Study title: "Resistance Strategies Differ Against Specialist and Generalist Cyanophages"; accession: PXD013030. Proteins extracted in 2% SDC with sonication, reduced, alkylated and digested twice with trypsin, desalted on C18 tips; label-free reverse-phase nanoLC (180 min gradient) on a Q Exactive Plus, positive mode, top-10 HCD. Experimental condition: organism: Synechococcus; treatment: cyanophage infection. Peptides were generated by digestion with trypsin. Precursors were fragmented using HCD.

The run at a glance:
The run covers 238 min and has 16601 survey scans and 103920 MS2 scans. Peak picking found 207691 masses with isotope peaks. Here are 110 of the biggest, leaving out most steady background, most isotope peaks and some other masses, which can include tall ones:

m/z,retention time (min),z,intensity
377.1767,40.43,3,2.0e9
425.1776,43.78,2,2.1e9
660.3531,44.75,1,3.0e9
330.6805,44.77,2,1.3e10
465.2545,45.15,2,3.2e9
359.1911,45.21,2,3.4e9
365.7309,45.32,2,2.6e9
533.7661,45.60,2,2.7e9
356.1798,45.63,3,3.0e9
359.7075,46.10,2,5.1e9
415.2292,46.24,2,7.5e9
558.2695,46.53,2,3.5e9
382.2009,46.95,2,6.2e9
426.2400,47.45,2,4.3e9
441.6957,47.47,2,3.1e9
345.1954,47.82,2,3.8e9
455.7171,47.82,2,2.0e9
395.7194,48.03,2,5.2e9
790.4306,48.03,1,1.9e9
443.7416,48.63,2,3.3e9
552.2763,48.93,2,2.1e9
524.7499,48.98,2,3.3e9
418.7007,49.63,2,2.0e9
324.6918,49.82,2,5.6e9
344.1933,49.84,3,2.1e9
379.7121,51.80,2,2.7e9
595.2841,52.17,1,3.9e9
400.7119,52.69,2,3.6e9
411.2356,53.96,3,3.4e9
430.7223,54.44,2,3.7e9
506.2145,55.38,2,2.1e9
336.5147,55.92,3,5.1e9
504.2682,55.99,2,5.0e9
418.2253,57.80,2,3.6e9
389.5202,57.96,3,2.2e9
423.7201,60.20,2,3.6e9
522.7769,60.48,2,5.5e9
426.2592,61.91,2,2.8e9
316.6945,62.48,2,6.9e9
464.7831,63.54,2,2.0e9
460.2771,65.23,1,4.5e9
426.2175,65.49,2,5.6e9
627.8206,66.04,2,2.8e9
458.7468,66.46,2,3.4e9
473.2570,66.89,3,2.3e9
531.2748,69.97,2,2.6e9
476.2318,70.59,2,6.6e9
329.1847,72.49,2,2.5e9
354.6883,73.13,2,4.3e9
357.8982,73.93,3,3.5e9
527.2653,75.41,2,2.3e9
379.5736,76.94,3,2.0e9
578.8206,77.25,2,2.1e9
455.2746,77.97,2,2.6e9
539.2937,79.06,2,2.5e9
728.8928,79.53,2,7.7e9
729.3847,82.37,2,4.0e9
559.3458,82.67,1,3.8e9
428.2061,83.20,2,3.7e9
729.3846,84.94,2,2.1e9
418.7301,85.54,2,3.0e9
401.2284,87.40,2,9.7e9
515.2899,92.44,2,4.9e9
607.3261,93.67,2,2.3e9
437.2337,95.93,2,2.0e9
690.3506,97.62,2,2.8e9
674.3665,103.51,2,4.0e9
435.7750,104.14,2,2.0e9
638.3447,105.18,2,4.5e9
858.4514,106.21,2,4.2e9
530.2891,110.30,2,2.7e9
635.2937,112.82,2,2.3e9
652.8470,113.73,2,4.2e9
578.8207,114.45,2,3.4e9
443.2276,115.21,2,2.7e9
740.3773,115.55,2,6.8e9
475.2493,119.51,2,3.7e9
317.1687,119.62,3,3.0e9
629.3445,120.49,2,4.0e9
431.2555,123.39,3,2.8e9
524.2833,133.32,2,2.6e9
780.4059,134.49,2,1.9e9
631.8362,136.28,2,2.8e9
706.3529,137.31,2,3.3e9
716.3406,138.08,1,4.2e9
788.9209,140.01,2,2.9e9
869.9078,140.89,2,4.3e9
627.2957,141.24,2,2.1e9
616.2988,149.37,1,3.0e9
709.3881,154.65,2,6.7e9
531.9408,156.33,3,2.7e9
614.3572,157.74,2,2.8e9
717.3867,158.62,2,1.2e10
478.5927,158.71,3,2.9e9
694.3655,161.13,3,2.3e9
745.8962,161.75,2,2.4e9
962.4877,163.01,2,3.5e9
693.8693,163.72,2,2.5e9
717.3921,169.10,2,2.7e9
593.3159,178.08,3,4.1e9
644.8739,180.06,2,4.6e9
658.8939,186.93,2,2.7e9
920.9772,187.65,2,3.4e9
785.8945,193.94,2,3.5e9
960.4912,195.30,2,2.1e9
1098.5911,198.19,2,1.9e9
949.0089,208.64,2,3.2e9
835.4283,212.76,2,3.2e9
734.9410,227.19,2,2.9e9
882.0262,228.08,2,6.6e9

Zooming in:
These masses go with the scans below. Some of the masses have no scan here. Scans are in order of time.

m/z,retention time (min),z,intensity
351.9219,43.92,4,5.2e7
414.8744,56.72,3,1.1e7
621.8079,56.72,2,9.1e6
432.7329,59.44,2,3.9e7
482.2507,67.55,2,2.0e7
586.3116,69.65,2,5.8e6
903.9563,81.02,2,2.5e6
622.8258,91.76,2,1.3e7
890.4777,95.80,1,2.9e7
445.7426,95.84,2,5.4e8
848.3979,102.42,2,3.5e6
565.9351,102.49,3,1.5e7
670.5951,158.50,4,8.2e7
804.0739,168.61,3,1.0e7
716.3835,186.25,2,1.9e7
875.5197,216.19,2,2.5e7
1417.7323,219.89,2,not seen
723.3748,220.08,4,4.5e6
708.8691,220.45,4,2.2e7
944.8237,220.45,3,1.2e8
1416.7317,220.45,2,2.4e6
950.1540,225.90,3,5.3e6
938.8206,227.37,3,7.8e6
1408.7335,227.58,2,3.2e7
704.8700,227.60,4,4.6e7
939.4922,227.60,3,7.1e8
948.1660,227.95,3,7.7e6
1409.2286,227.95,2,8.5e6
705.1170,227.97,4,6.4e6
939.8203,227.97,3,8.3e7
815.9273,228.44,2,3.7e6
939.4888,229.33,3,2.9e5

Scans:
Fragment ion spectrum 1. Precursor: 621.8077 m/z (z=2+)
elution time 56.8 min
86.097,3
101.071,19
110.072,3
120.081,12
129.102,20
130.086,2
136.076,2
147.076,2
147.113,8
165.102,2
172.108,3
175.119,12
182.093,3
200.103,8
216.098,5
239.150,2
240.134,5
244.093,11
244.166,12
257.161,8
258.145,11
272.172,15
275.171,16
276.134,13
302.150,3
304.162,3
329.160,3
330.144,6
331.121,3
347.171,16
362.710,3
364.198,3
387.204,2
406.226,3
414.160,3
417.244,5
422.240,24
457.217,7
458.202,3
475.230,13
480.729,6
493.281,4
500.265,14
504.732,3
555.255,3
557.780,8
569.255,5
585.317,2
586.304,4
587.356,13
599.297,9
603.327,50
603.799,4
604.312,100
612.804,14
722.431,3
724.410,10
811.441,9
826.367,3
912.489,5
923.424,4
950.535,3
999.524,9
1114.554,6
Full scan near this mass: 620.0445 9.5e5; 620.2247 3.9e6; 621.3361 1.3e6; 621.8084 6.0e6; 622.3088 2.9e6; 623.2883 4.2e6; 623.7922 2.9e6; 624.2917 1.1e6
Hits:
1. [Carbamidomethyl]-ADSTSHGIIER | 85%
2. anything else | 15%
Ion assignments: 175.119 -> y1+ +R; 304.162 -> y2+ +E; 417.244 -> y3+ +I; 587.356 -> y5+ +GI; 724.410 -> y6+ +H; 362.710 -> y6++; 811.441 -> y7+ +S; 406.226 -> y7++; 912.489 -> y8+ +T; 999.524 -> y9+ +S; 500.265 -> y9++; 1114.554 -> y10+ +D; 557.780 -> y10++; 244.093 -> b2+ +[Carbamidomethyl]-AD; 331.121 -> b3+ +S; 826.367 -> b8+; 414.160 -> b4-H2O+; 101.071 -> a1+; 216.098 -> a2+; 612.804 -> precursor-H2O++; 86.097 -> imm L/I; 110.072 -> imm H

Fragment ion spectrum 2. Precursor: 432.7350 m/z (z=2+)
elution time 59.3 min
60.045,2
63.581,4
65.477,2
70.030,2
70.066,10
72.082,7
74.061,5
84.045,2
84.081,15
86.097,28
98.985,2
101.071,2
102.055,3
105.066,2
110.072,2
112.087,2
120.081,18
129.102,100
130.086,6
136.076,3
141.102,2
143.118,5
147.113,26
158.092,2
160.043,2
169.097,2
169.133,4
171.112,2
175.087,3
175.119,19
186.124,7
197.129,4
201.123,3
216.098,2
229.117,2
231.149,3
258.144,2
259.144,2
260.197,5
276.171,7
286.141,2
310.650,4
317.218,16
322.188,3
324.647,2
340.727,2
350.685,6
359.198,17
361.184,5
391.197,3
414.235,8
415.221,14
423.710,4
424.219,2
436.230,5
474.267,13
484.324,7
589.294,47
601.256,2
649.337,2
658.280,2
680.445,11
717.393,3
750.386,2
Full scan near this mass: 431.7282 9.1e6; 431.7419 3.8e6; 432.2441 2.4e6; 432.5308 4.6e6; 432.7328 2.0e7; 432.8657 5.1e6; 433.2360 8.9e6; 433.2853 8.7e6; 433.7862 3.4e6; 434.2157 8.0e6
Hits:
1. FKDLADR | 98%
Ion assignments: 175.119 -> y1+ +R; 361.184 -> y3+ +AD; 474.267 -> y4+ +L; 589.294 -> y5+ +D; 717.393 -> y6+ +K; 359.198 -> y6++; 276.171 -> b2+ +FK; 391.197 -> b3+ +D; 158.092 -> y1-NH3+; 350.685 -> y6-NH3++; 259.144 -> b2-NH3+; 424.219 -> precursor-NH3++; 84.081 -> imm K-NH3; 86.097 -> imm L/I; 112.087 -> imm R-NH3; 120.081 -> imm F

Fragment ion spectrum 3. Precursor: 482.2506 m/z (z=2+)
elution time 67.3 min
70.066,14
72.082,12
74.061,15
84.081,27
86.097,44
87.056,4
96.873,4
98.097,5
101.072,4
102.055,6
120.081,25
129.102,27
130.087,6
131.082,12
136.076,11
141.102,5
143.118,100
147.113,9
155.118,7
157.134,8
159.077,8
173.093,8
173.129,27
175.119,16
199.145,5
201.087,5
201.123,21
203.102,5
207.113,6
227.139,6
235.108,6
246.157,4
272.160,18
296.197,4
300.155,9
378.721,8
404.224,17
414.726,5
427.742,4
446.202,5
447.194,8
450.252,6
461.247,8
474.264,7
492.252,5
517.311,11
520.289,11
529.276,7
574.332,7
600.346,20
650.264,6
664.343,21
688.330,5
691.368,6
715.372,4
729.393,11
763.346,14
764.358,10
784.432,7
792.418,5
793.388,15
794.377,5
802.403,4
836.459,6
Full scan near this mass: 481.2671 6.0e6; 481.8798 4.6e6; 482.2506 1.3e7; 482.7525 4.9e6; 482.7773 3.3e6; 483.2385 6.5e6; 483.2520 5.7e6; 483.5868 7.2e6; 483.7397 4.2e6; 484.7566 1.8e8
Hits:
1. [Carbamidomethyl]-LEM[Oxidation]LGTAR | 85%
2. anything else | 15%
Ion assignments: 175.119 -> y1+ +R; 246.157 -> y2+ +A; 404.224 -> y4+ +GT; 517.311 -> y5+ +L; 664.343 -> y6+ +M[Oxidation]; 793.388 -> y7+ +E; 300.155 -> b2+ +[Carbamidomethyl]-LE; 447.194 -> b3+ +M[Oxidation]; 600.346 -> y6-CH4SO+; 729.393 -> y7-CH4SO+; 143.118 -> a1+; 272.160 -> a2+; 450.252 -> precursor-CH4SO++; 74.061 -> imm T; 86.097 -> imm L/I; 102.055 -> imm E

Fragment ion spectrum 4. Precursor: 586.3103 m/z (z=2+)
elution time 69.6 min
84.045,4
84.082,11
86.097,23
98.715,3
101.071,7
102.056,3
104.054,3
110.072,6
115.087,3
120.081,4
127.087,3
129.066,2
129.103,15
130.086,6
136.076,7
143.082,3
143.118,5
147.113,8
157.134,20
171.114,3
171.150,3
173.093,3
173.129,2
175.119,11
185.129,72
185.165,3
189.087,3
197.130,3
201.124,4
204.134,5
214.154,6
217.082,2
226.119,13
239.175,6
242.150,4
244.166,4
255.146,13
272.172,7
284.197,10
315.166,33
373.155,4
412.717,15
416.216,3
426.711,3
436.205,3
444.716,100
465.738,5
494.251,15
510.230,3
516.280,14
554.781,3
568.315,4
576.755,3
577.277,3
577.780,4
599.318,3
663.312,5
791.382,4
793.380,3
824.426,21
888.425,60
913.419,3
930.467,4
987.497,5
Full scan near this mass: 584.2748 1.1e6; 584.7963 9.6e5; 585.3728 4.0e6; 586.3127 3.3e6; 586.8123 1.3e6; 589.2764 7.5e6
Hits:
1. ALVPQM[Oxidation]PQGSK | 99%
Ion assignments: 147.113 -> y1+ +K; 516.280 -> y5+; 663.312 -> y6+ +M[Oxidation]; 888.425 -> y8+ +PQ; 444.716 -> y8++; 987.497 -> y9+ +V; 494.251 -> y9++; 185.129 -> b2+ +AL; 284.197 -> b3+ +V; 129.103 -> y1-H2O+; 130.086 -> y1-NH3+; 599.318 -> y6-CH4SO+; 824.426 -> y8-CH4SO+; 412.717 -> y8-CH4SO++; 436.205 -> y8-NH3++; 157.134 -> a2+; 197.130 -> internal-VP; 226.119 -> internal-PQ; 373.155 -> internal-PQM[Oxidation]; 84.045 -> imm Q-NH3; 84.082 -> imm K-NH3; 86.097 -> imm L/I; 101.071 -> imm Q; 104.054 -> imm M

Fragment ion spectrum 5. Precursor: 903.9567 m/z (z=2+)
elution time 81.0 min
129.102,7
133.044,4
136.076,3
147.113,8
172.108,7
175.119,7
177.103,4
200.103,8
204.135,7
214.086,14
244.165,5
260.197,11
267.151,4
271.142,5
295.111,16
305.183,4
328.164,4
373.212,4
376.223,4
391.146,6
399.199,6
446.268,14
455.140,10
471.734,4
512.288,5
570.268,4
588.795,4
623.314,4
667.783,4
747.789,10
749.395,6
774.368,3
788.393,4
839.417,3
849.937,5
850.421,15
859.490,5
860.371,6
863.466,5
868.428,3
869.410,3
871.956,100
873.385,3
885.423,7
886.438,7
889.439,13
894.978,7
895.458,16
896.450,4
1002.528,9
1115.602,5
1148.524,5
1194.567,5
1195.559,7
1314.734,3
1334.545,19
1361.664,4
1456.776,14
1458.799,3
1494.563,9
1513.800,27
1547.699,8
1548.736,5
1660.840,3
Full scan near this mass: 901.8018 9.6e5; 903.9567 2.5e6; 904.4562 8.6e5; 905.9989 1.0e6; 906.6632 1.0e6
Hits:
1. RVSLTAM[Oxidation]SGQANEGELK | 60%
2. anything else | 40%
Ion assignments: 147.113 -> y1+ +K; 260.197 -> y2+ +L; 446.268 -> y4+ +GE; 1361.664 -> b13+; 1547.699 -> b15+ +GE; 774.368 -> b15++; 129.102 -> y1-H2O+; 871.956 -> precursor-CH4SO++; 895.458 -> precursor-NH3++

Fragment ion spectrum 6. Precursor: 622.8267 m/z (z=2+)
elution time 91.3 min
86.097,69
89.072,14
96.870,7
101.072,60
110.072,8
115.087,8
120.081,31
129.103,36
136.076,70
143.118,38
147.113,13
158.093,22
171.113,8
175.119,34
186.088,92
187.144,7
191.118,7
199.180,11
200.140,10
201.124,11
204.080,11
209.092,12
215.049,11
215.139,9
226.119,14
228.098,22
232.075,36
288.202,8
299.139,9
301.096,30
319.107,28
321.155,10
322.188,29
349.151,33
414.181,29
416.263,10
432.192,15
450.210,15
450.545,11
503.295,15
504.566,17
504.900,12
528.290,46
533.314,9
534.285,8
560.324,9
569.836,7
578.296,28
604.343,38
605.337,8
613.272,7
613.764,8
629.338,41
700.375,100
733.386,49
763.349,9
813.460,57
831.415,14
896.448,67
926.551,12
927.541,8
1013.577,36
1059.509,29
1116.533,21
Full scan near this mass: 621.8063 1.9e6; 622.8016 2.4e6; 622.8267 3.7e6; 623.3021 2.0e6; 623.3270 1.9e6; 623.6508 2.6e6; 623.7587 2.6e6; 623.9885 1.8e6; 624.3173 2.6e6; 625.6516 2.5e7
Hits:
1. AC[Carbamidomethyl]SLIATPAGQR | 99%
Ion assignments: 175.119 -> y1+ +R; 528.290 -> y5+; 629.338 -> y6+ +T; 700.375 -> y7+ +A; 813.460 -> y8+ +I; 926.551 -> y9+ +L; 1013.577 -> y10+ +S; 232.075 -> b2+ +AC[Carbamidomethyl]; 319.107 -> b3+ +S; 432.192 -> b4+ +L; 158.093 -> y1-NH3+; 578.296 -> y11-H2O++; 301.096 -> b3-H2O+; 414.181 -> b4-H2O+; 204.080 -> a2+; 226.119 -> internal-PAG; 86.097 -> imm L/I; 101.072 -> imm Q

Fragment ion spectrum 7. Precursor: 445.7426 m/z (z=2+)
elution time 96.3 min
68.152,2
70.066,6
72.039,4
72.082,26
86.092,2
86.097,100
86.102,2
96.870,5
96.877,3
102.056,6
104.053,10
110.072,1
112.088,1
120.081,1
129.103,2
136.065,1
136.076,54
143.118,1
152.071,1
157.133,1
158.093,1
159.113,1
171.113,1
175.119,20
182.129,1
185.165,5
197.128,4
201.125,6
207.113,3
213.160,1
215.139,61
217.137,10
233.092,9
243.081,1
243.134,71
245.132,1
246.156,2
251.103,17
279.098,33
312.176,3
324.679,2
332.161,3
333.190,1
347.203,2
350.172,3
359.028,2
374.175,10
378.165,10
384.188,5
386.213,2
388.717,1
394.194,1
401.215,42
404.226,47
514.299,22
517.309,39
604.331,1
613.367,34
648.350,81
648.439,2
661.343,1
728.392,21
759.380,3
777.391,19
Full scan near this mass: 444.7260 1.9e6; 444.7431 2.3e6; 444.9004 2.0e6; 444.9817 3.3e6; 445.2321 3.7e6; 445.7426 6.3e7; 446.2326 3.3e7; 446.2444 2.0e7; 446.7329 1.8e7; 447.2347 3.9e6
Relative to scan 3, the neutral mass is about 73.02 Da lighter. The peaks in common include scan 3's y1+, y2+, y4+ and y5+. Moved by the same mass: that scan's b3+ to 374.175.
Hits:
1. LEMLGTAR | 99%
Ion assignments: 175.119 -> y1+ +R; 246.156 -> y2+ +A; 347.203 -> y3+ +T; 404.226 -> y4+ +G; 517.309 -> y5+ +L; 648.350 -> y6+ +M; 324.679 -> y6++; 777.391 -> y7+ +E; 243.134 -> b2+ +LE; 374.175 -> b3+ +M; 158.093 -> y1-NH3+; 386.213 -> y4-H2O+; 759.380 -> y7-H2O+; 215.139 -> a2+; 143.118 -> internal-LG-CO; 171.113 -> internal-LG; 217.137 -> internal-ML-CO; 245.132 -> internal-ML; 86.097 -> imm L/I; 102.056 -> imm E; 104.053 -> imm M; 112.088 -> imm R-NH3
Probably mixed in: YDVLPER (2+, m/z 446.23): 279.098 -> b2+; 378.165 -> b3+; 401.215 -> y3+; 514.299 -> y4+; 613.367 -> y5+; 728.392 -> y6+

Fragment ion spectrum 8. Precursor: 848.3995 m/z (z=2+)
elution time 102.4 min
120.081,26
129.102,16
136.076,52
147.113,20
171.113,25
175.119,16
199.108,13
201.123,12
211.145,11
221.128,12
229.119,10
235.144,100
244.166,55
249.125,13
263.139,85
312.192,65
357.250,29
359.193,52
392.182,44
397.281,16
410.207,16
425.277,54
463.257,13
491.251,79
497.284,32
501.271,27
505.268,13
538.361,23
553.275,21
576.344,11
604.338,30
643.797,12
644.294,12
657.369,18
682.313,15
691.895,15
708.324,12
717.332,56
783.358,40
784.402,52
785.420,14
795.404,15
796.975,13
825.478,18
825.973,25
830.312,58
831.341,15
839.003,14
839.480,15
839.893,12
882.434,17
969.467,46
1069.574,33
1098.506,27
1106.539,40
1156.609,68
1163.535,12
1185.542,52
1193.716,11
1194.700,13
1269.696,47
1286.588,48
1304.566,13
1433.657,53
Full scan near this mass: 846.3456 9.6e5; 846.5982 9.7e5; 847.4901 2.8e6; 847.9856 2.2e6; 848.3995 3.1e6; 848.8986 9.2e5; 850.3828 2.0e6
Hits:
1. YVFTSESVTEGHPDK | 99%
Ion assignments: 147.113 -> y1+ +K; 359.193 -> y3+ +PD; 553.275 -> y5+ +GH; 682.313 -> y6+ +E; 783.358 -> y7+ +T; 392.182 -> y7++; 882.434 -> y8+ +V; 969.467 -> y9+ +S; 1098.506 -> y10+ +E; 1185.542 -> y11+ +S; 1286.588 -> y12+ +T; 643.797 -> y12++; 1433.657 -> y13+ +F; 717.332 -> y13++; 263.139 -> b2+ +YV; 410.207 -> b3+ +F; 129.102 -> y1-H2O+; 708.324 -> y13-H2O++; 235.144 -> a2+; 201.123 -> internal-VT; 221.128 -> internal-FT-CO; 249.125 -> internal-FT; 120.081 -> imm F; 136.076 -> imm Y; 644.294 -> y12++ isotope
Probably mixed in: TPLIISGQVQRPQEK (2+, m/z 847.49): 199.108 -> b2+; 312.192 -> b3+; 425.277 -> b4+; 501.271 -> y4+; 538.361 -> b5+; 657.369 -> y5+; 1069.574 -> y9+; 1156.609 -> y10+; 1269.696 -> y11+

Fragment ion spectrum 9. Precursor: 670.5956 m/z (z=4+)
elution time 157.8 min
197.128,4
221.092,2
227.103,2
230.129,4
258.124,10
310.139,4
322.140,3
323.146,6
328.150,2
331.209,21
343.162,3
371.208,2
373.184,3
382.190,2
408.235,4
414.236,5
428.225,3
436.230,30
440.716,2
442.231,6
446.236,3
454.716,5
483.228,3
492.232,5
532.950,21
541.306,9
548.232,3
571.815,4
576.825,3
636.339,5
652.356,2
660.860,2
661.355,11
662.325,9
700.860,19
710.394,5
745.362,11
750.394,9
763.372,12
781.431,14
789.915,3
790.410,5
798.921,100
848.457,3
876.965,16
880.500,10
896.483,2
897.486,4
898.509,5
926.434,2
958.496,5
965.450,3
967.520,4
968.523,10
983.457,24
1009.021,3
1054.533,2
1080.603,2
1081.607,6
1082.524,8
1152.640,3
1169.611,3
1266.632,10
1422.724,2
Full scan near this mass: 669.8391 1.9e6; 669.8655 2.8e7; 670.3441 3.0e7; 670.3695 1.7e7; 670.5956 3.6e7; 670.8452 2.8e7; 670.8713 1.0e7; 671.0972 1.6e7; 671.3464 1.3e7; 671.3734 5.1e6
Hits:
1. HGGAIPETYGVPVEEIQEGIRN[Deamidated]GVR isolated at M+1 | 90%
Ion assignments: 331.209 -> y3+ +GVR; 446.236 -> y4+ +N[Deamidated]; 571.815 -> y10++; 636.339 -> y11++ +E; 700.860 -> y12++ +E; 750.394 -> y13++ +V; 798.921 -> y14++ +P; 532.950 -> y14+++; 848.457 -> y15++ +V; 876.965 -> y16++ +G; 958.496 -> y17++ +Y; 1009.021 -> y18++ +T; 323.146 -> b4+; 436.230 -> b5+ +I; 662.325 -> b7+ +PE; 763.372 -> b8+ +T; 382.190 -> b8++; 926.434 -> b9+ +Y; 983.457 -> b10+ +G; 492.232 -> b10++; 1082.524 -> b11+ +V; 428.225 -> y4-H2O+; 789.915 -> y14-H2O++; 790.410 -> y14-NH3++; 1169.611 -> y21-H2O++; 745.362 -> b8-H2O+; 373.184 -> b8-H2O++; 454.716 -> b9-H2O++; 965.450 -> b10-H2O+; 483.228 -> b10-H2O++; 408.235 -> a5+; 1054.533 -> a11+; 197.128 -> internal-VP; 221.092 -> internal-YG; 227.103 -> internal-PE; 310.139 -> internal-PET-H2O; 322.140 -> internal-TYG; 328.150 -> internal-PET; 548.232 -> internal-PETYG

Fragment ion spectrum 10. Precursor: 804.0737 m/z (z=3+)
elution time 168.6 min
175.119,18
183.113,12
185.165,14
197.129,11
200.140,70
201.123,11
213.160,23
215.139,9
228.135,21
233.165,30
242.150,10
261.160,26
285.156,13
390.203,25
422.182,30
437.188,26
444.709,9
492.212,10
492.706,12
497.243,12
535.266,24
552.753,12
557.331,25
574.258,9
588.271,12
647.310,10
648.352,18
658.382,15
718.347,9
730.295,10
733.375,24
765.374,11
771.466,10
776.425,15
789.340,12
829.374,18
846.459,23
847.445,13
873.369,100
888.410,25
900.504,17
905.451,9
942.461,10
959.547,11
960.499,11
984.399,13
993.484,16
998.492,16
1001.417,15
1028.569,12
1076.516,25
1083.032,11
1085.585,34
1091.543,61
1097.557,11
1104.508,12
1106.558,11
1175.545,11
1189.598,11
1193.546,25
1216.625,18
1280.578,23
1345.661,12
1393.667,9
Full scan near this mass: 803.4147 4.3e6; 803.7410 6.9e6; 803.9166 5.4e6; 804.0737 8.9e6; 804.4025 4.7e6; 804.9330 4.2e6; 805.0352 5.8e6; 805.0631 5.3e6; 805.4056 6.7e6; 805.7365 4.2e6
Hits:
1. NLPASVLHC[Carbamidomethyl]EVLGNEQLISC[Carbamidomethyl]R isolated at M+1 | 90%
Ion assignments: 175.119 -> y1+ +R; 422.182 -> y3+ +SC[Carbamidomethyl]; 535.266 -> y4+ +I; 648.352 -> y5+ +L; 905.451 -> y7+ +EQ; 1076.516 -> y9+ +GN; 1189.598 -> y10+ +L; 1091.543 -> y19++; 228.135 -> b2+ +NL; 998.492 -> y17-H2O++; 1083.032 -> y19-NH3++; 1104.508 -> b10-NH3+; 200.140 -> a2+; 285.156 -> internal-LGN

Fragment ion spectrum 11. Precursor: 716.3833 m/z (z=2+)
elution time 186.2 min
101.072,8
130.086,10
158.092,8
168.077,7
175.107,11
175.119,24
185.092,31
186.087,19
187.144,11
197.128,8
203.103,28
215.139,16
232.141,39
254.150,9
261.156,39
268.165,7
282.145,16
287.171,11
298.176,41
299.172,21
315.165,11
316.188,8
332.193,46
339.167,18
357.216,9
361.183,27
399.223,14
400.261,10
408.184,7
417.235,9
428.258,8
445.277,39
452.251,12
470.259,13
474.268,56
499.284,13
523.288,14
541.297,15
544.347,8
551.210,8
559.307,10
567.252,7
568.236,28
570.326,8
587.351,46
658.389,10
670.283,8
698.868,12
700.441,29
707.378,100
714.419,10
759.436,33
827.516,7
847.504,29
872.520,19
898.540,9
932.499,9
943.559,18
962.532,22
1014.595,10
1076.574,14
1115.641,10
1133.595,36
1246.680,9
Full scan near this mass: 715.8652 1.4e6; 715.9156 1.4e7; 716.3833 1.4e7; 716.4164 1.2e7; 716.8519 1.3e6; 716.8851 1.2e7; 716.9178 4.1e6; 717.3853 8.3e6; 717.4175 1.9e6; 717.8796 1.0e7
Hits:
1. QGLGNDFLILEGR | 99%
Ion assignments: 175.119 -> y1+ +R; 232.141 -> y2+ +G; 361.183 -> y3+ +E; 474.268 -> y4+ +L; 587.351 -> y5+ +I; 700.441 -> y6+ +L; 847.504 -> y7+ +F; 962.532 -> y8+ +D; 1076.574 -> y9+ +N; 1133.595 -> y10+ +G; 1246.680 -> y11+ +L; 186.087 -> b2+ +QG; 299.172 -> b3+ +L; 570.326 -> y5-NH3+; 168.077 -> b2-H2O+; 282.145 -> b3-NH3+; 339.167 -> b4-NH3+; 567.252 -> b6-H2O+; 568.236 -> b6-NH3+; 101.072 -> a1+; 158.092 -> a2+; 707.378 -> precursor-H2O++

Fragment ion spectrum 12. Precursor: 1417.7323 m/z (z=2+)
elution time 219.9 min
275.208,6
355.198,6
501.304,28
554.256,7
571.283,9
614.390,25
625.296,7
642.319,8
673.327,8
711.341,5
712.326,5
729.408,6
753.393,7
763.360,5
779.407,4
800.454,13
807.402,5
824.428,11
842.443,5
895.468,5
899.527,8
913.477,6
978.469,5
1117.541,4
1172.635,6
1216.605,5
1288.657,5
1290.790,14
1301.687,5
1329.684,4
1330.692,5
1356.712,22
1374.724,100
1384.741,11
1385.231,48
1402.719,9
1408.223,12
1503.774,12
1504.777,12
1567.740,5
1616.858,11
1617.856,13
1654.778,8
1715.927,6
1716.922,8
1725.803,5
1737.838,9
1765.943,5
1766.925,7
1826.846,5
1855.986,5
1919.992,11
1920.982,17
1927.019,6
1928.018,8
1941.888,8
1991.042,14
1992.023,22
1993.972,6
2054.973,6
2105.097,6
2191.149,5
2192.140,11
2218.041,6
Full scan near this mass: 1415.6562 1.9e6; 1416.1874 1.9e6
Hits:
1. SGLQNAASIAGM[Oxidation]VLTTEC[Carbamidomethyl]IVADLPEKK isolated at M+2 | 99%
Ion assignments: 275.208 -> y2+ +KK; 501.304 -> y4+ +PE; 614.390 -> y5+ +L; 729.408 -> y6+ +D; 800.454 -> y7+ +A; 899.527 -> y8+ +V; 1172.635 -> y10+ +C[Carbamidomethyl]I; 1301.687 -> y11+ +E; 1402.719 -> y12+ +T; 1503.774 -> y13+ +T; 1616.858 -> y14+ +L; 1715.927 -> y15+ +V; 1919.992 -> y17+ +GM[Oxidation]; 1991.042 -> y18+ +A; 2191.149 -> y20+ +SI; 571.283 -> b6+; 642.319 -> b7+ +A; 842.443 -> b9+ +SI; 913.477 -> b10+ +A; 1117.541 -> b12+ +GM[Oxidation]; 1216.605 -> b13+ +V; 1329.684 -> b14+ +L; 1384.741 -> y12-H2O+; 1855.986 -> y17-CH4SO+; 1927.019 -> y18-CH4SO+; 554.256 -> b6-NH3+; 625.296 -> b7-NH3+; 711.341 -> b8-H2O+; 712.326 -> b8-NH3+; 824.428 -> b9-H2O+; 895.468 -> b10-H2O+; 1408.223 -> precursor-NH3++; 355.198 -> internal-PEK; 1330.692 -> b14+ isotope; 1504.777 -> y13+ isotope; 1617.856 -> y14+ isotope; 1716.922 -> y15+ isotope; 1920.982 -> y17+ isotope; 1928.018 -> y18-CH4SO+ isotope; 2192.140 -> y20+ isotope

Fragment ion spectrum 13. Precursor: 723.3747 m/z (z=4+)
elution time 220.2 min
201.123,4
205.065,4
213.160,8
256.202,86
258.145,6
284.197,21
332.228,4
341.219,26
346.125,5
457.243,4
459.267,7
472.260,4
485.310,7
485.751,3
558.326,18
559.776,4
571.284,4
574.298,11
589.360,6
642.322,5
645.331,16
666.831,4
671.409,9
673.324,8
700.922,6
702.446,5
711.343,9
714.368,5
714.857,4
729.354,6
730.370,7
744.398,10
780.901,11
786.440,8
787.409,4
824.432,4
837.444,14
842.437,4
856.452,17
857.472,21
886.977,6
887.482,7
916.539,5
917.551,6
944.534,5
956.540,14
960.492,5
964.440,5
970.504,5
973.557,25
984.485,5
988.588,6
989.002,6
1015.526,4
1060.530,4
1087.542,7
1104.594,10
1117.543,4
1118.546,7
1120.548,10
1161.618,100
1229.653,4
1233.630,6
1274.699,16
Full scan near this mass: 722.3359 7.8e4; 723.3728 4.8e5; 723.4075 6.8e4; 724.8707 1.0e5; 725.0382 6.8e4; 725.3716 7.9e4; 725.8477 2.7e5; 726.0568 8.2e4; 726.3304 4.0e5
Hits:
1. SGLQNAASIAGM[Oxidation]VLTTEC[Carbamidomethyl]IVADLPEK[Carboxymethyl]K | 30%
2. anything else | 70%
Ion assignments: 258.145 -> b3+ +SGL; 571.284 -> b6+ +QNA; 642.322 -> b7+ +A; 729.354 -> b8+ +S; 842.437 -> b9+ +I; 970.504 -> b11+ +AG; 1117.543 -> b12+ +M[Oxidation]; 711.343 -> b8-H2O+; 824.432 -> b9-H2O+

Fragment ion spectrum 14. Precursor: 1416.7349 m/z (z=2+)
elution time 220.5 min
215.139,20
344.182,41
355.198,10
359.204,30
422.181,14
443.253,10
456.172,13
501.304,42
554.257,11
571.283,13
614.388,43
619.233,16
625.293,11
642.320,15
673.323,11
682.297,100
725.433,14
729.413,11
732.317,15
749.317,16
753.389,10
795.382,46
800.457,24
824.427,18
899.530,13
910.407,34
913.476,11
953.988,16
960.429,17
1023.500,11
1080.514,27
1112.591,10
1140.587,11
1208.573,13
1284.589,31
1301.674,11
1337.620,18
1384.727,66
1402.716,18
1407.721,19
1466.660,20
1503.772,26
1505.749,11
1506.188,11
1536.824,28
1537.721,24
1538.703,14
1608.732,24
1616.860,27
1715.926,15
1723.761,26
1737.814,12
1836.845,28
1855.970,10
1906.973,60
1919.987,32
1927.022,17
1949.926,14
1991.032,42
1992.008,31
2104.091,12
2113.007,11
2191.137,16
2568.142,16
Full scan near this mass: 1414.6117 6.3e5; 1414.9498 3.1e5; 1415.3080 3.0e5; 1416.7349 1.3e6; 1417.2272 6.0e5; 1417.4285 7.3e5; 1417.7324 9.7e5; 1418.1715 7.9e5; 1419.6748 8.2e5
Hits:
1. SGLQNAASIAGM[Oxidation]VLTTEC[Carbamidomethyl]IVADLPEKK | 99%
Ion assignments: 501.304 -> y4+; 614.388 -> y5+ +L; 729.413 -> y6+ +D; 800.457 -> y7+ +A; 899.530 -> y8+ +V; 1301.674 -> y11+ +EC[Carbamidomethyl]I; 1402.716 -> y12+ +T; 1503.772 -> y13+ +T; 1616.860 -> y14+ +L; 1715.926 -> y15+ +V; 1919.987 -> y17+ +GM[Oxidation]; 1991.032 -> y18+ +A; 2104.091 -> y19+ +I; 2191.137 -> y20+ +S; 571.283 -> b6+; 642.320 -> b7+ +A; 913.476 -> b10+ +SIA; 1384.727 -> y12-H2O+; 1927.022 -> y18-CH4SO+; 554.257 -> b6-NH3+; 625.293 -> b7-NH3+; 824.427 -> b9-H2O+; 1407.721 -> precursor-H2O++; 355.198 -> internal-PEK

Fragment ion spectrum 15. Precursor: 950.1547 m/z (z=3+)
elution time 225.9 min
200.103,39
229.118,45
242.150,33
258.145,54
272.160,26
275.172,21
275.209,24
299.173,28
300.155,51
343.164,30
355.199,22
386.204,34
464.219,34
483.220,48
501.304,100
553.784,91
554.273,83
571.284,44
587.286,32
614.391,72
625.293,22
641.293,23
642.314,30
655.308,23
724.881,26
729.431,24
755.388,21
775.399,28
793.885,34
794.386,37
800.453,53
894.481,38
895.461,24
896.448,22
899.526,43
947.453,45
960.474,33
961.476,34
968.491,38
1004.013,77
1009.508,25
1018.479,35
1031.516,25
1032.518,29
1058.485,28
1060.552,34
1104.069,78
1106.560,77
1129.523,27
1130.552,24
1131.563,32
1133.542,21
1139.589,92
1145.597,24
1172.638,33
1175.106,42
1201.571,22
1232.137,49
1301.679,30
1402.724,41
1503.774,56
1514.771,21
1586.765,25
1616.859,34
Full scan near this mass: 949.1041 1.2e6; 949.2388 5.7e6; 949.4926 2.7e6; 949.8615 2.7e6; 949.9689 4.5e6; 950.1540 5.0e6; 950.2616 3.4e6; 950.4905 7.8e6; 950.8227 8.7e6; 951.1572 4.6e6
Relative to scan 14, the neutral mass is about 15.99 Da heavier. Recurring here: that scan's y4+, y5+, y7+, y8+, y11+, y12+, y13+ and y14+.
Hits:
1. SGLQNAASIAGM[Dioxidation]VLTTEC[Carbamidomethyl]IVADLPEKK | 85%
2. anything else | 15%
Ion assignments: 275.209 -> y2+ +KK; 501.304 -> y4+ +PE; 614.391 -> y5+ +L; 800.453 -> y7+ +AD; 899.526 -> y8+ +V; 1172.638 -> y10+ +C[Carbamidomethyl]I; 1301.679 -> y11+ +E; 1402.724 -> y12+ +T; 1503.774 -> y13+ +T; 1616.859 -> y14+ +L; 968.491 -> y17++ +GM[Dioxidation]V; 1004.013 -> y18++ +A; 1060.552 -> y19++ +I; 1104.069 -> y20++ +S; 1139.589 -> y21++ +A; 1175.106 -> y22++ +A; 1232.137 -> y23++ +N; 258.145 -> b3+ +SGL; 386.204 -> b4+ +Q; 571.284 -> b6+ +NA; 242.150 -> y4-H2O++; 483.220 -> b5-NH3+; 625.293 -> b7-NH3+; 895.461 -> b10-H2O+; 896.448 -> b10-NH3+; 229.118 -> internal-DL; 272.160 -> internal-ASI; 299.173 -> internal-GLQ; 300.155 -> internal-ADL; 355.199 -> internal-PEK

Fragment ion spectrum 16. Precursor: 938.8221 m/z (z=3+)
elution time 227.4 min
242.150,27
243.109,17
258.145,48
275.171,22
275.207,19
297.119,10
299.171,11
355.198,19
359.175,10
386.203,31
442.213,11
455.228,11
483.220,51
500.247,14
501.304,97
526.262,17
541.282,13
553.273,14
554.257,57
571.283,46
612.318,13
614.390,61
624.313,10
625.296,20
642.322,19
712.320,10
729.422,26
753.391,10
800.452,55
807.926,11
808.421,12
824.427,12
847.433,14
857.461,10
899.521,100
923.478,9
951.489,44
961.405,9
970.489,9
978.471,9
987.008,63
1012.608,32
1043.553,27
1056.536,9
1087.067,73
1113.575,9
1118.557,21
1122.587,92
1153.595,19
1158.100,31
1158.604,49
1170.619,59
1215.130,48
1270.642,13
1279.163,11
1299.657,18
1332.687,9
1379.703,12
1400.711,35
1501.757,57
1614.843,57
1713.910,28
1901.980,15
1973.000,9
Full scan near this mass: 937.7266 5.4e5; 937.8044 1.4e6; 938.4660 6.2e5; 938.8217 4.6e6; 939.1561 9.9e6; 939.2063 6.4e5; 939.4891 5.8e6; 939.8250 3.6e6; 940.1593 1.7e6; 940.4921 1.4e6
Hits:
1. SGLQNAASIAGM[Oxidation]VLTTE[Dehydrated]C[Carbamidomethyl]IVADLPEKK | 30%
2. SGLQNAASIAGM[Oxidation]VLT[Dehydrated]TEC[Carbamidomethyl]IVADLPEKK | 30%
3. SGLQNAASIAGM[Oxidation]VLTT[Dehydrated]EC[Carbamidomethyl]IVADLPEKK | 30%
The fragments leave the site open.
Ion assignments for the first candidate: 275.207 -> y2+ +KK; 501.304 -> y4+ +PE; 614.390 -> y5+ +L; 729.422 -> y6+ +D; 800.452 -> y7+ +A; 899.521 -> y8+ +V; 1012.608 -> y9+ +I; 1901.980 -> y17+; 951.489 -> y17++; 1973.000 -> y18+ +A; 987.008 -> y18++; 1043.553 -> y19++ +I; 1087.067 -> y20++ +S; 1122.587 -> y21++ +A; 1158.100 -> y22++ +A; 1215.130 -> y23++ +N; 1279.163 -> y24++ +Q; 258.145 -> b3+ +SGL; 386.203 -> b4+ +Q; 500.247 -> b5+ +N; 571.283 -> b6+ +A; 642.322 -> b7+ +A; 970.489 -> b11+; 242.150 -> y4-H2O++; 1113.575 -> y21-H2O++; 1270.642 -> y24-NH3++; 483.220 -> b5-NH3+; 553.273 -> b6-H2O+; 554.257 -> b6-NH3+; 624.313 -> b7-H2O+; 625.296 -> b7-NH3+; 712.320 -> b8-NH3+; 824.427 -> b9-H2O+; 243.109 -> internal-QN; 299.171 -> internal-GLQ; 355.198 -> internal-PEK; 1158.604 -> y22++ isotope

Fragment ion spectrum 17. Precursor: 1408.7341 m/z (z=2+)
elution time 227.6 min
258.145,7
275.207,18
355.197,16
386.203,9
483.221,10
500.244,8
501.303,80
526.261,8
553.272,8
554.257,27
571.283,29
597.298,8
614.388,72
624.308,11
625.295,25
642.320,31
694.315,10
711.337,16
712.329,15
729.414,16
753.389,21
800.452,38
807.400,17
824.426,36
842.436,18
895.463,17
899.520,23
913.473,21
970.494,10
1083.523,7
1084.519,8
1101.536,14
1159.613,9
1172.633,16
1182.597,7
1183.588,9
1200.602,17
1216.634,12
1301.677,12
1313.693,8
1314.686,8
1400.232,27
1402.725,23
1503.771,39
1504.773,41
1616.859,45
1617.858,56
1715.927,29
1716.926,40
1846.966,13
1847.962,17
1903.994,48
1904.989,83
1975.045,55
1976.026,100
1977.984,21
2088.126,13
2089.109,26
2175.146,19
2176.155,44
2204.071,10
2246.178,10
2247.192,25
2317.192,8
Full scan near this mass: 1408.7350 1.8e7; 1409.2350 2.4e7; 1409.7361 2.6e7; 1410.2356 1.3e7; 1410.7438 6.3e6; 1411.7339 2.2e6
Against scan 14, the neutral mass is about 16.00 Da lighter. Shared peaks include that scan's y6+, y7+, y8+, y11+, y12+, y13+, y14+ and y15+. Shifted by that mass: scan 14's y17+ to 1903.994, y19+ to 2088.126, y20+ to 2175.146.
Hits:
1. SGLQNAASIAGMVLTTEC[Carbamidomethyl]IVADLPEKK | 99%
Ion assignments: 275.207 -> y2+ +KK; 501.303 -> y4+ +PE; 614.388 -> y5+ +L; 729.414 -> y6+ +D; 800.452 -> y7+ +A; 899.520 -> y8+ +V; 1172.633 -> y10+ +C[Carbamidomethyl]I; 1301.677 -> y11+ +E; 1402.725 -> y12+ +T; 1503.771 -> y13+ +T; 1616.859 -> y14+ +L; 1715.927 -> y15+ +V; 1846.966 -> y16+ +M; 1903.994 -> y17+ +G; 2088.126 -> y19+ +IA; 2175.146 -> y20+ +S; 2246.178 -> y21+ +A; 258.145 -> b3+ +SGL; 386.203 -> b4+ +Q; 500.244 -> b5+ +N; 571.283 -> b6+ +A; 642.320 -> b7+ +A; 842.436 -> b9+ +SI; 913.473 -> b10+ +A; 970.494 -> b11+ +G; 1101.536 -> b12+ +M; 1200.602 -> b13+ +V; 1313.693 -> b14+ +L; 483.221 -> b5-NH3+; 553.272 -> b6-H2O+; 554.257 -> b6-NH3+; 624.308 -> b7-H2O+; 625.295 -> b7-NH3+; 711.337 -> b8-H2O+; 712.329 -> b8-NH3+; 824.426 -> b9-H2O+; 895.463 -> b10-H2O+; 1083.523 -> b12-H2O+; 1084.519 -> b12-NH3+; 1182.597 -> b13-H2O+; 1183.588 -> b13-NH3+; 355.197 -> internal-PEK; 1314.686 -> b14+ isotope; 1504.773 -> y13+ isotope; 1617.858 -> y14+ isotope; 1716.926 -> y15+ isotope; 1847.962 -> y16+ isotope; 1904.989 -> y17+ isotope; 2176.155 -> y20+ isotope; 2247.192 -> y21+ isotope

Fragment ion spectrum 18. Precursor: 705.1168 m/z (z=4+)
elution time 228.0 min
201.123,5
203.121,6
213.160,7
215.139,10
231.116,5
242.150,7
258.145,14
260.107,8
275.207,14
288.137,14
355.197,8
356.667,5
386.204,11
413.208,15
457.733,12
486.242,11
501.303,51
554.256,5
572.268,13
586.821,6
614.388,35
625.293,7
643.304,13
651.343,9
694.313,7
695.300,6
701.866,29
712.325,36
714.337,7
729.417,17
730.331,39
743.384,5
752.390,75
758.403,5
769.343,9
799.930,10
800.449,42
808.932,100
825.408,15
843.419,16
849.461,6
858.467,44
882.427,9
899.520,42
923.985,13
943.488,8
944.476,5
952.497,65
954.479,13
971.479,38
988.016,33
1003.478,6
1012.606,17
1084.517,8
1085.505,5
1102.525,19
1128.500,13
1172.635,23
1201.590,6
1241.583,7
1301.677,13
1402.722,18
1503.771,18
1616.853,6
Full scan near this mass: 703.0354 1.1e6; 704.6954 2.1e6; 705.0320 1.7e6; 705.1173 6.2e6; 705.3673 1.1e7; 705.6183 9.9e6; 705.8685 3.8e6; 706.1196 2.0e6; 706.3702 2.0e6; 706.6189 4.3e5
Relative to scan 17, the neutral mass is about 0.98 Da heavier. The peaks in common include that scan's y6+, y7+, y8+, y10+, y11+, y12+, y13+ and y14+. Moved by the same mass: that scan's b6+ to 572.268, b7+ to 643.304, b9+ to 843.419, b11+ to 971.479, b12+ to 1102.525.
Hits:
1. SGLQN[Deamidated]AASIAGMVLTTEC[Carbamidomethyl]IVADLPEKK | 95%
Ion assignments: 275.207 -> y2+ +KK; 501.303 -> y4+ +PE; 614.388 -> y5+ +L; 729.417 -> y6+ +D; 800.449 -> y7+ +A; 899.520 -> y8+ +V; 1012.606 -> y9+ +I; 1172.635 -> y10+ +C[Carbamidomethyl]; 586.821 -> y10++; 1301.677 -> y11+ +E; 651.343 -> y11++; 1402.722 -> y12+ +T; 701.866 -> y12++; 1503.771 -> y13+ +T; 752.390 -> y13++; 1616.853 -> y14+ +L; 808.932 -> y14++; 858.467 -> y15++ +V; 923.985 -> y16++ +M; 952.497 -> y17++ +G; 988.016 -> y18++ +A; 258.145 -> b3+ +SGL; 386.204 -> b4+ +Q; 572.268 -> b6+ +N[Deamidated]A; 643.304 -> b7+ +A; 730.331 -> b8+ +S; 843.419 -> b9+ +I; 971.479 -> b11+ +AG; 1102.525 -> b12+ +M; 1201.590 -> b13+ +V; 242.150 -> y4-H2O++; 743.384 -> y13-H2O++; 799.930 -> y14-H2O++; 849.461 -> y15-H2O++; 943.488 -> y17-H2O++; 554.256 -> b6-H2O+; 625.293 -> b7-H2O+; 712.325 -> b8-H2O+; 825.408 -> b9-H2O+; 1084.517 -> b12-H2O+; 201.123 -> internal-SI; 203.121 -> internal-MV-CO; 213.160 -> internal-VL; 215.139 -> internal-LT; 231.116 -> internal-MV; 260.107 -> internal-AGM; 288.137 -> internal-GMV; 355.197 -> internal-PEK

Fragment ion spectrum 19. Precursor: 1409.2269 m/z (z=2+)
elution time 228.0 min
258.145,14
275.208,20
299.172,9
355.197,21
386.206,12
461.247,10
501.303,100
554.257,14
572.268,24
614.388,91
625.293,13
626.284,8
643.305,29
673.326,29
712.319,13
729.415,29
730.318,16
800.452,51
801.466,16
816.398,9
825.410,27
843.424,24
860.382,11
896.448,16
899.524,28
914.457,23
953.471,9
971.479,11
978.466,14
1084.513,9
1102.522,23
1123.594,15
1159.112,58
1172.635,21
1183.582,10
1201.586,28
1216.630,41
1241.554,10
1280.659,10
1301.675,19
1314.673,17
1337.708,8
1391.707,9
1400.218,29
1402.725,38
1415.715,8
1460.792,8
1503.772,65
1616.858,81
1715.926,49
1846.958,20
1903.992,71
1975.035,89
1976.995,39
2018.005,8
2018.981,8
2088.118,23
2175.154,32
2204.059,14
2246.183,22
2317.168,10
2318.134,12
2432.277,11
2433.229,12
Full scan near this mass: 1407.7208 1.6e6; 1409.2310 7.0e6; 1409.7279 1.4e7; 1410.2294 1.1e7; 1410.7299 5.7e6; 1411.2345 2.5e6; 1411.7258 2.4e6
Same neutral mass as scan 18, in a different charge state and at about the same time. Recurring here: scan 18's y6+, y7+, y8+, y10+, y11+, y12+, y13+ and y14+.
Hits:
1. SGLQN[Deamidated]AASIAGMVLTTEC[Carbamidomethyl]IVADLPEKK | 99%
Ion assignments: 275.208 -> y2+ +KK; 501.303 -> y4+ +PE; 614.388 -> y5+ +L; 729.415 -> y6+ +D; 800.452 -> y7+ +A; 899.524 -> y8+ +V; 1172.635 -> y10+ +C[Carbamidomethyl]I; 1301.675 -> y11+ +E; 1402.725 -> y12+ +T; 1503.772 -> y13+ +T; 1616.858 -> y14+ +L; 1715.926 -> y15+ +V; 1846.958 -> y16+ +M; 1903.992 -> y17+ +G; 1975.035 -> y18+ +A; 2088.118 -> y19+ +I; 2175.154 -> y20+ +S; 2246.183 -> y21+ +A; 1123.594 -> y21++; 1159.112 -> y22++ +A; 1216.630 -> y23++ +N[Deamidated]; 1280.659 -> y24++ +Q; 258.145 -> b3+ +SGL; 386.206 -> b4+ +Q; 572.268 -> b6+ +N[Deamidated]A; 643.305 -> b7+ +A; 843.424 -> b9+ +SI; 914.457 -> b10+ +A; 971.479 -> b11+ +G; 1102.522 -> b12+ +M; 1201.586 -> b13+ +V; 1314.673 -> b14+ +L; 1415.715 -> b15+ +T; 2018.005 -> b20+; 2204.059 -> b22+ +AD; 554.257 -> b6-H2O+; 625.293 -> b7-H2O+; 626.284 -> b7-NH3+; 825.410 -> b9-H2O+; 896.448 -> b10-H2O+; 953.471 -> b11-H2O+; 1084.513 -> b12-H2O+; 1183.582 -> b13-H2O+; 1400.218 -> precursor-H2O++; 299.172 -> internal-GLQ; 355.197 -> internal-PEK

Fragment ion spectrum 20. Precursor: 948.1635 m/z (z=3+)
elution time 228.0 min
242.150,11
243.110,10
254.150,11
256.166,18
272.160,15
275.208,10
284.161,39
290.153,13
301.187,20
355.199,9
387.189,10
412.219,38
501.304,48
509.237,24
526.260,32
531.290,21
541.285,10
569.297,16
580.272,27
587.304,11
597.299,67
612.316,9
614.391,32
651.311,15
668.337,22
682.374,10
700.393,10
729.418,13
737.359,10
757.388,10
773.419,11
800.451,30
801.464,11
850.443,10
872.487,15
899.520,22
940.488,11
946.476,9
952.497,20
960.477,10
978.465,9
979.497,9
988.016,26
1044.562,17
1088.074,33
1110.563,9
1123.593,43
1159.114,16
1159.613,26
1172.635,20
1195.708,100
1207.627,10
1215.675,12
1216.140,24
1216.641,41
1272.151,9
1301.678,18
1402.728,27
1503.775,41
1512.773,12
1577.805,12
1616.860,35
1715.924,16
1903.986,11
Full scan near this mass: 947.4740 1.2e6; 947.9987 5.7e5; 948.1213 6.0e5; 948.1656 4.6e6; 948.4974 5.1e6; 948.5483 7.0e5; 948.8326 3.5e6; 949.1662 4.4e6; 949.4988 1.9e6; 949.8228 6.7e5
Compared with scan 17, this peptide measures about 26.02 Da heavier. Shared peaks include that scan's y8+, y10+, y11+, y12+, y13+, y14+, y15+ and y17+. Moved by the same mass: scan 17's b3+ to 284.161, b4+ to 412.219, b5+ to 526.260, b6+ to 597.299, b7+ to 668.337.
Hits:
1. [Delta:H(2)C(2)]-SGLQNAASIAGMVLTTEC[Carbamidomethyl]IVADLPEKK | 85%
2. anything else | 15%
Ion assignments: 275.208 -> y2+ +KK; 501.304 -> y4+ +PE; 614.391 -> y5+ +L; 729.418 -> y6+ +D; 800.451 -> y7+ +A; 899.520 -> y8+ +V; 1172.635 -> y10+ +C[Carbamidomethyl]I; 1301.678 -> y11+ +E; 1402.728 -> y12+ +T; 1503.775 -> y13+ +T; 1616.860 -> y14+ +L; 1715.924 -> y15+ +V; 1903.986 -> y17+ +GM; 952.497 -> y17++; 988.016 -> y18++ +A; 1044.562 -> y19++ +I; 1088.074 -> y20++ +S; 1123.593 -> y21++ +A; 1159.114 -> y22++ +A; 1216.140 -> y23++ +N; 284.161 -> b3+ +[Delta:H(2)C(2)]-SGL; 412.219 -> b4+ +Q; 526.260 -> b5+ +N; 597.299 -> b6+ +A; 668.337 -> b7+ +A; 242.150 -> y4-H2O++; 1207.627 -> y23-NH3++; 509.237 -> b5-NH3+; 580.272 -> b6-NH3+; 651.311 -> b7-NH3+; 737.359 -> b8-H2O+; 850.443 -> b9-H2O+; 256.166 -> a3+; 243.110 -> internal-QN; 254.150 -> internal-ASI-H2O; 272.160 -> internal-ASI; 355.199 -> internal-PEK; 1159.613 -> y22++ isotope; 1216.641 -> y23++ isotope

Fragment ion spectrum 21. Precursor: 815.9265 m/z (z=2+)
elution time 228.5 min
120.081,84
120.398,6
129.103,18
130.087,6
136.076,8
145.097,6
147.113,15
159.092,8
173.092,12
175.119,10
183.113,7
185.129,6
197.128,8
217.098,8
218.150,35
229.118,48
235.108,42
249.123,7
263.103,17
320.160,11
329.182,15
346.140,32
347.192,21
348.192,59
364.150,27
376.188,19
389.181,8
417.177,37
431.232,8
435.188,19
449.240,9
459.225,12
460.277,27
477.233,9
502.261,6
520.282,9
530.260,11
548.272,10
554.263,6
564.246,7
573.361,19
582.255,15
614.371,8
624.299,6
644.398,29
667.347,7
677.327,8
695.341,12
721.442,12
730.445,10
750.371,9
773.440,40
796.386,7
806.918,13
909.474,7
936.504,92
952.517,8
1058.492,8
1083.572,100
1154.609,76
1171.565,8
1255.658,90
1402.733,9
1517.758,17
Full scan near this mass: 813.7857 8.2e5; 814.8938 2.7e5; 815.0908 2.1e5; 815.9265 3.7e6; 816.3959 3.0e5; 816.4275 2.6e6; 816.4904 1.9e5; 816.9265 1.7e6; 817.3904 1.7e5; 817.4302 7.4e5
Hits:
1. LN[Deamidated]FTAFYEALLEAK | 99%
Ion assignments: 147.113 -> y1+ +K; 218.150 -> y2+ +A; 347.192 -> y3+ +E; 460.277 -> y4+ +L; 573.361 -> y5+ +L; 644.398 -> y6+ +A; 773.440 -> y7+ +E; 936.504 -> y8+ +Y; 1083.572 -> y9+ +F; 1154.609 -> y10+ +A; 1255.658 -> y11+ +T; 1402.733 -> y12+ +F; 1517.758 -> y13+ +N[Deamidated]; 229.118 -> b2+ +LN[Deamidated]; 376.188 -> b3+ +F; 477.233 -> b4+ +T; 548.272 -> b5+ +A; 695.341 -> b6+ +F; 1058.492 -> b9+ +YEA; 1171.565 -> b10+ +L; 129.103 -> y1-H2O+; 130.087 -> y1-NH3+; 329.182 -> y3-H2O+; 750.371 -> y13-H2O++; 459.225 -> b4-H2O+; 530.260 -> b5-H2O+; 677.327 -> b6-H2O+; 348.192 -> a3+; 449.240 -> a4+; 667.347 -> a6+; 806.918 -> precursor-H2O++; 145.097 -> internal-TA-CO; 173.092 -> internal-TA; 185.129 -> internal-AL; 235.108 -> internal-N[Deamidated]F-CO; 249.123 -> internal-FT; 263.103 -> internal-N[Deamidated]F; 320.160 -> internal-FTA; 346.140 -> internal-N[Deamidated]FT-H2O; 364.150 -> internal-N[Deamidated]FT; 435.188 -> internal-N[Deamidated]FTA; 120.081 -> imm F; 136.076 -> imm Y

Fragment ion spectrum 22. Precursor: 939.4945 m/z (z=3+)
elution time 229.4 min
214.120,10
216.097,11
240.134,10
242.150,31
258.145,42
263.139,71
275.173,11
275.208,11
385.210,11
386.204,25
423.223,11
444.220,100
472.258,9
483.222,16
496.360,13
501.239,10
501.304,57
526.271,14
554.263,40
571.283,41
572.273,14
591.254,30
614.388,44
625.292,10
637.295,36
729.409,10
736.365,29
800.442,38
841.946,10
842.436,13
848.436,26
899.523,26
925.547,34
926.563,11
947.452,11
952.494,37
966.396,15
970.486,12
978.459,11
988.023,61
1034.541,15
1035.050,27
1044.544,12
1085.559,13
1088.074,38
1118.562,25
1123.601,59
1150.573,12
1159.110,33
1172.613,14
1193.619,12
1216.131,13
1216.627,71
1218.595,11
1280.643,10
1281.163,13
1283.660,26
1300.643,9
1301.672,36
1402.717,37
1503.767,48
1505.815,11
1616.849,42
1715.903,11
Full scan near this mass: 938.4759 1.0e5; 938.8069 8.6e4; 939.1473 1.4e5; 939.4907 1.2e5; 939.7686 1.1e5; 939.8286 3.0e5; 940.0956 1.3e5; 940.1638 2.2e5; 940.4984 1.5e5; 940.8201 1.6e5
The same neutral mass as scan 17, at another charge, but 2 min later. Shared peaks include scan 17's y7+, y8+, y10+, y11+, y12+, y13+, y14+ and y15+.
Hits:
1. SGLQNAASIAGMVLTTEC[Carbamidomethyl]IVADLPEKK | 99%
Ion assignments: 275.208 -> y2+ +KK; 501.304 -> y4+ +PE; 614.388 -> y5+ +L; 729.409 -> y6+ +D; 800.442 -> y7+ +A; 899.523 -> y8+ +V; 1172.613 -> y10+ +C[Carbamidomethyl]I; 1301.672 -> y11+ +E; 1402.717 -> y12+ +T; 1503.767 -> y13+ +T; 1616.849 -> y14+ +L; 1715.903 -> y15+ +V; 952.494 -> y17++ +GM; 988.023 -> y18++ +A; 1044.544 -> y19++ +I; 1088.074 -> y20++ +S; 1123.601 -> y21++ +A; 1159.110 -> y22++ +A; 1216.131 -> y23++ +N; 258.145 -> b3+ +SGL; 386.204 -> b4+ +Q; 571.283 -> b6+ +NA; 842.436 -> b9+ +ASI; 970.486 -> b11+ +AG; 242.150 -> y4-H2O++; 1283.660 -> y11-H2O+; 240.134 -> b3-H2O+; 483.222 -> b5-NH3+; 554.263 -> b6-NH3+; 625.292 -> b7-NH3+

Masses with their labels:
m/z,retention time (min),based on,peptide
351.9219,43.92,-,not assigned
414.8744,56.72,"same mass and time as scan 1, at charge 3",[Carbamidomethyl]-ADSTSHGIIER
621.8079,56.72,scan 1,[Carbamidomethyl]-ADSTSHGIIER
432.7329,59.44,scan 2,FKDLADR
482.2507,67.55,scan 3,[Carbamidomethyl]-LEM[Oxidation]LGTAR
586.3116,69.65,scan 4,ALVPQM[Oxidation]PQGSK
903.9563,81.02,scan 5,RVSLTAM[Oxidation]SGQANEGELK (uncertain)
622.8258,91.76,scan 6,AC[Carbamidomethyl]SLIATPAGQR
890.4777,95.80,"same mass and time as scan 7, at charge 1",LEMLGTAR
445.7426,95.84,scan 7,LEMLGTAR
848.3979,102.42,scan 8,YVFTSESVTEGHPDK
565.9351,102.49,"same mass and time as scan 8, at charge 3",YVFTSESVTEGHPDK
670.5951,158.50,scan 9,HGGAIPETYGVPVEEIQEGIRN[Deamidated]GVR isolated at M+1
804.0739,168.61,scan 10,NLPASVLHC[Carbamidomethyl]EVLGNEQLISC[Carbamidomethyl]R isolated at M+1
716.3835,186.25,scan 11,QGLGNDFLILEGR
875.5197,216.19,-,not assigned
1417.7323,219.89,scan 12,SGLQNAASIAGM[Oxidation]VLTTEC[Carbamidomethyl]IVADLPEKK isolated at M+2
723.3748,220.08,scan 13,SGLQNAASIAGM[Oxidation]VLTTEC[Carbamidomethyl]IVADLPEK[Carboxymethyl]K (only a guess)
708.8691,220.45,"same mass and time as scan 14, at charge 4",SGLQNAASIAGM[Oxidation]VLTTEC[Carbamidomethyl]IVADLPEKK
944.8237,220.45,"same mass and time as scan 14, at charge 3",SGLQNAASIAGM[Oxidation]VLTTEC[Carbamidomethyl]IVADLPEKK
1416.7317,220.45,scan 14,SGLQNAASIAGM[Oxidation]VLTTEC[Carbamidomethyl]IVADLPEKK
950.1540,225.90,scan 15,SGLQNAASIAGM[Dioxidation]VLTTEC[Carbamidomethyl]IVADLPEKK
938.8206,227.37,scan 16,SGLQNAASIAGM[Oxidation]VLTTE[Dehydrated]C[Carbamidomethyl]IVADLPEKK (site uncertain)
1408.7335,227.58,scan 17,SGLQNAASIAGMVLTTEC[Carbamidomethyl]IVADLPEKK
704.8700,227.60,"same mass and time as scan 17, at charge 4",SGLQNAASIAGMVLTTEC[Carbamidomethyl]IVADLPEKK
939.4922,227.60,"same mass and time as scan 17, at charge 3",SGLQNAASIAGMVLTTEC[Carbamidomethyl]IVADLPEKK
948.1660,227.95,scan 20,[Delta:H(2)C(2)]-SGLQNAASIAGMVLTTEC[Carbamidomethyl]IVADLPEKK
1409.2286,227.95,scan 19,SGLQN[Deamidated]AASIAGMVLTTEC[Carbamidomethyl]IVADLPEKK
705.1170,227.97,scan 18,SGLQN[Deamidated]AASIAGMVLTTEC[Carbamidomethyl]IVADLPEKK
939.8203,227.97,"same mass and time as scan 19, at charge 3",SGLQN[Deamidated]AASIAGMVLTTEC[Carbamidomethyl]IVADLPEKK
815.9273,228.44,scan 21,LN[Deamidated]FTAFYEALLEAK
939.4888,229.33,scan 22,SGLQNAASIAGMVLTTEC[Carbamidomethyl]IVADLPEKK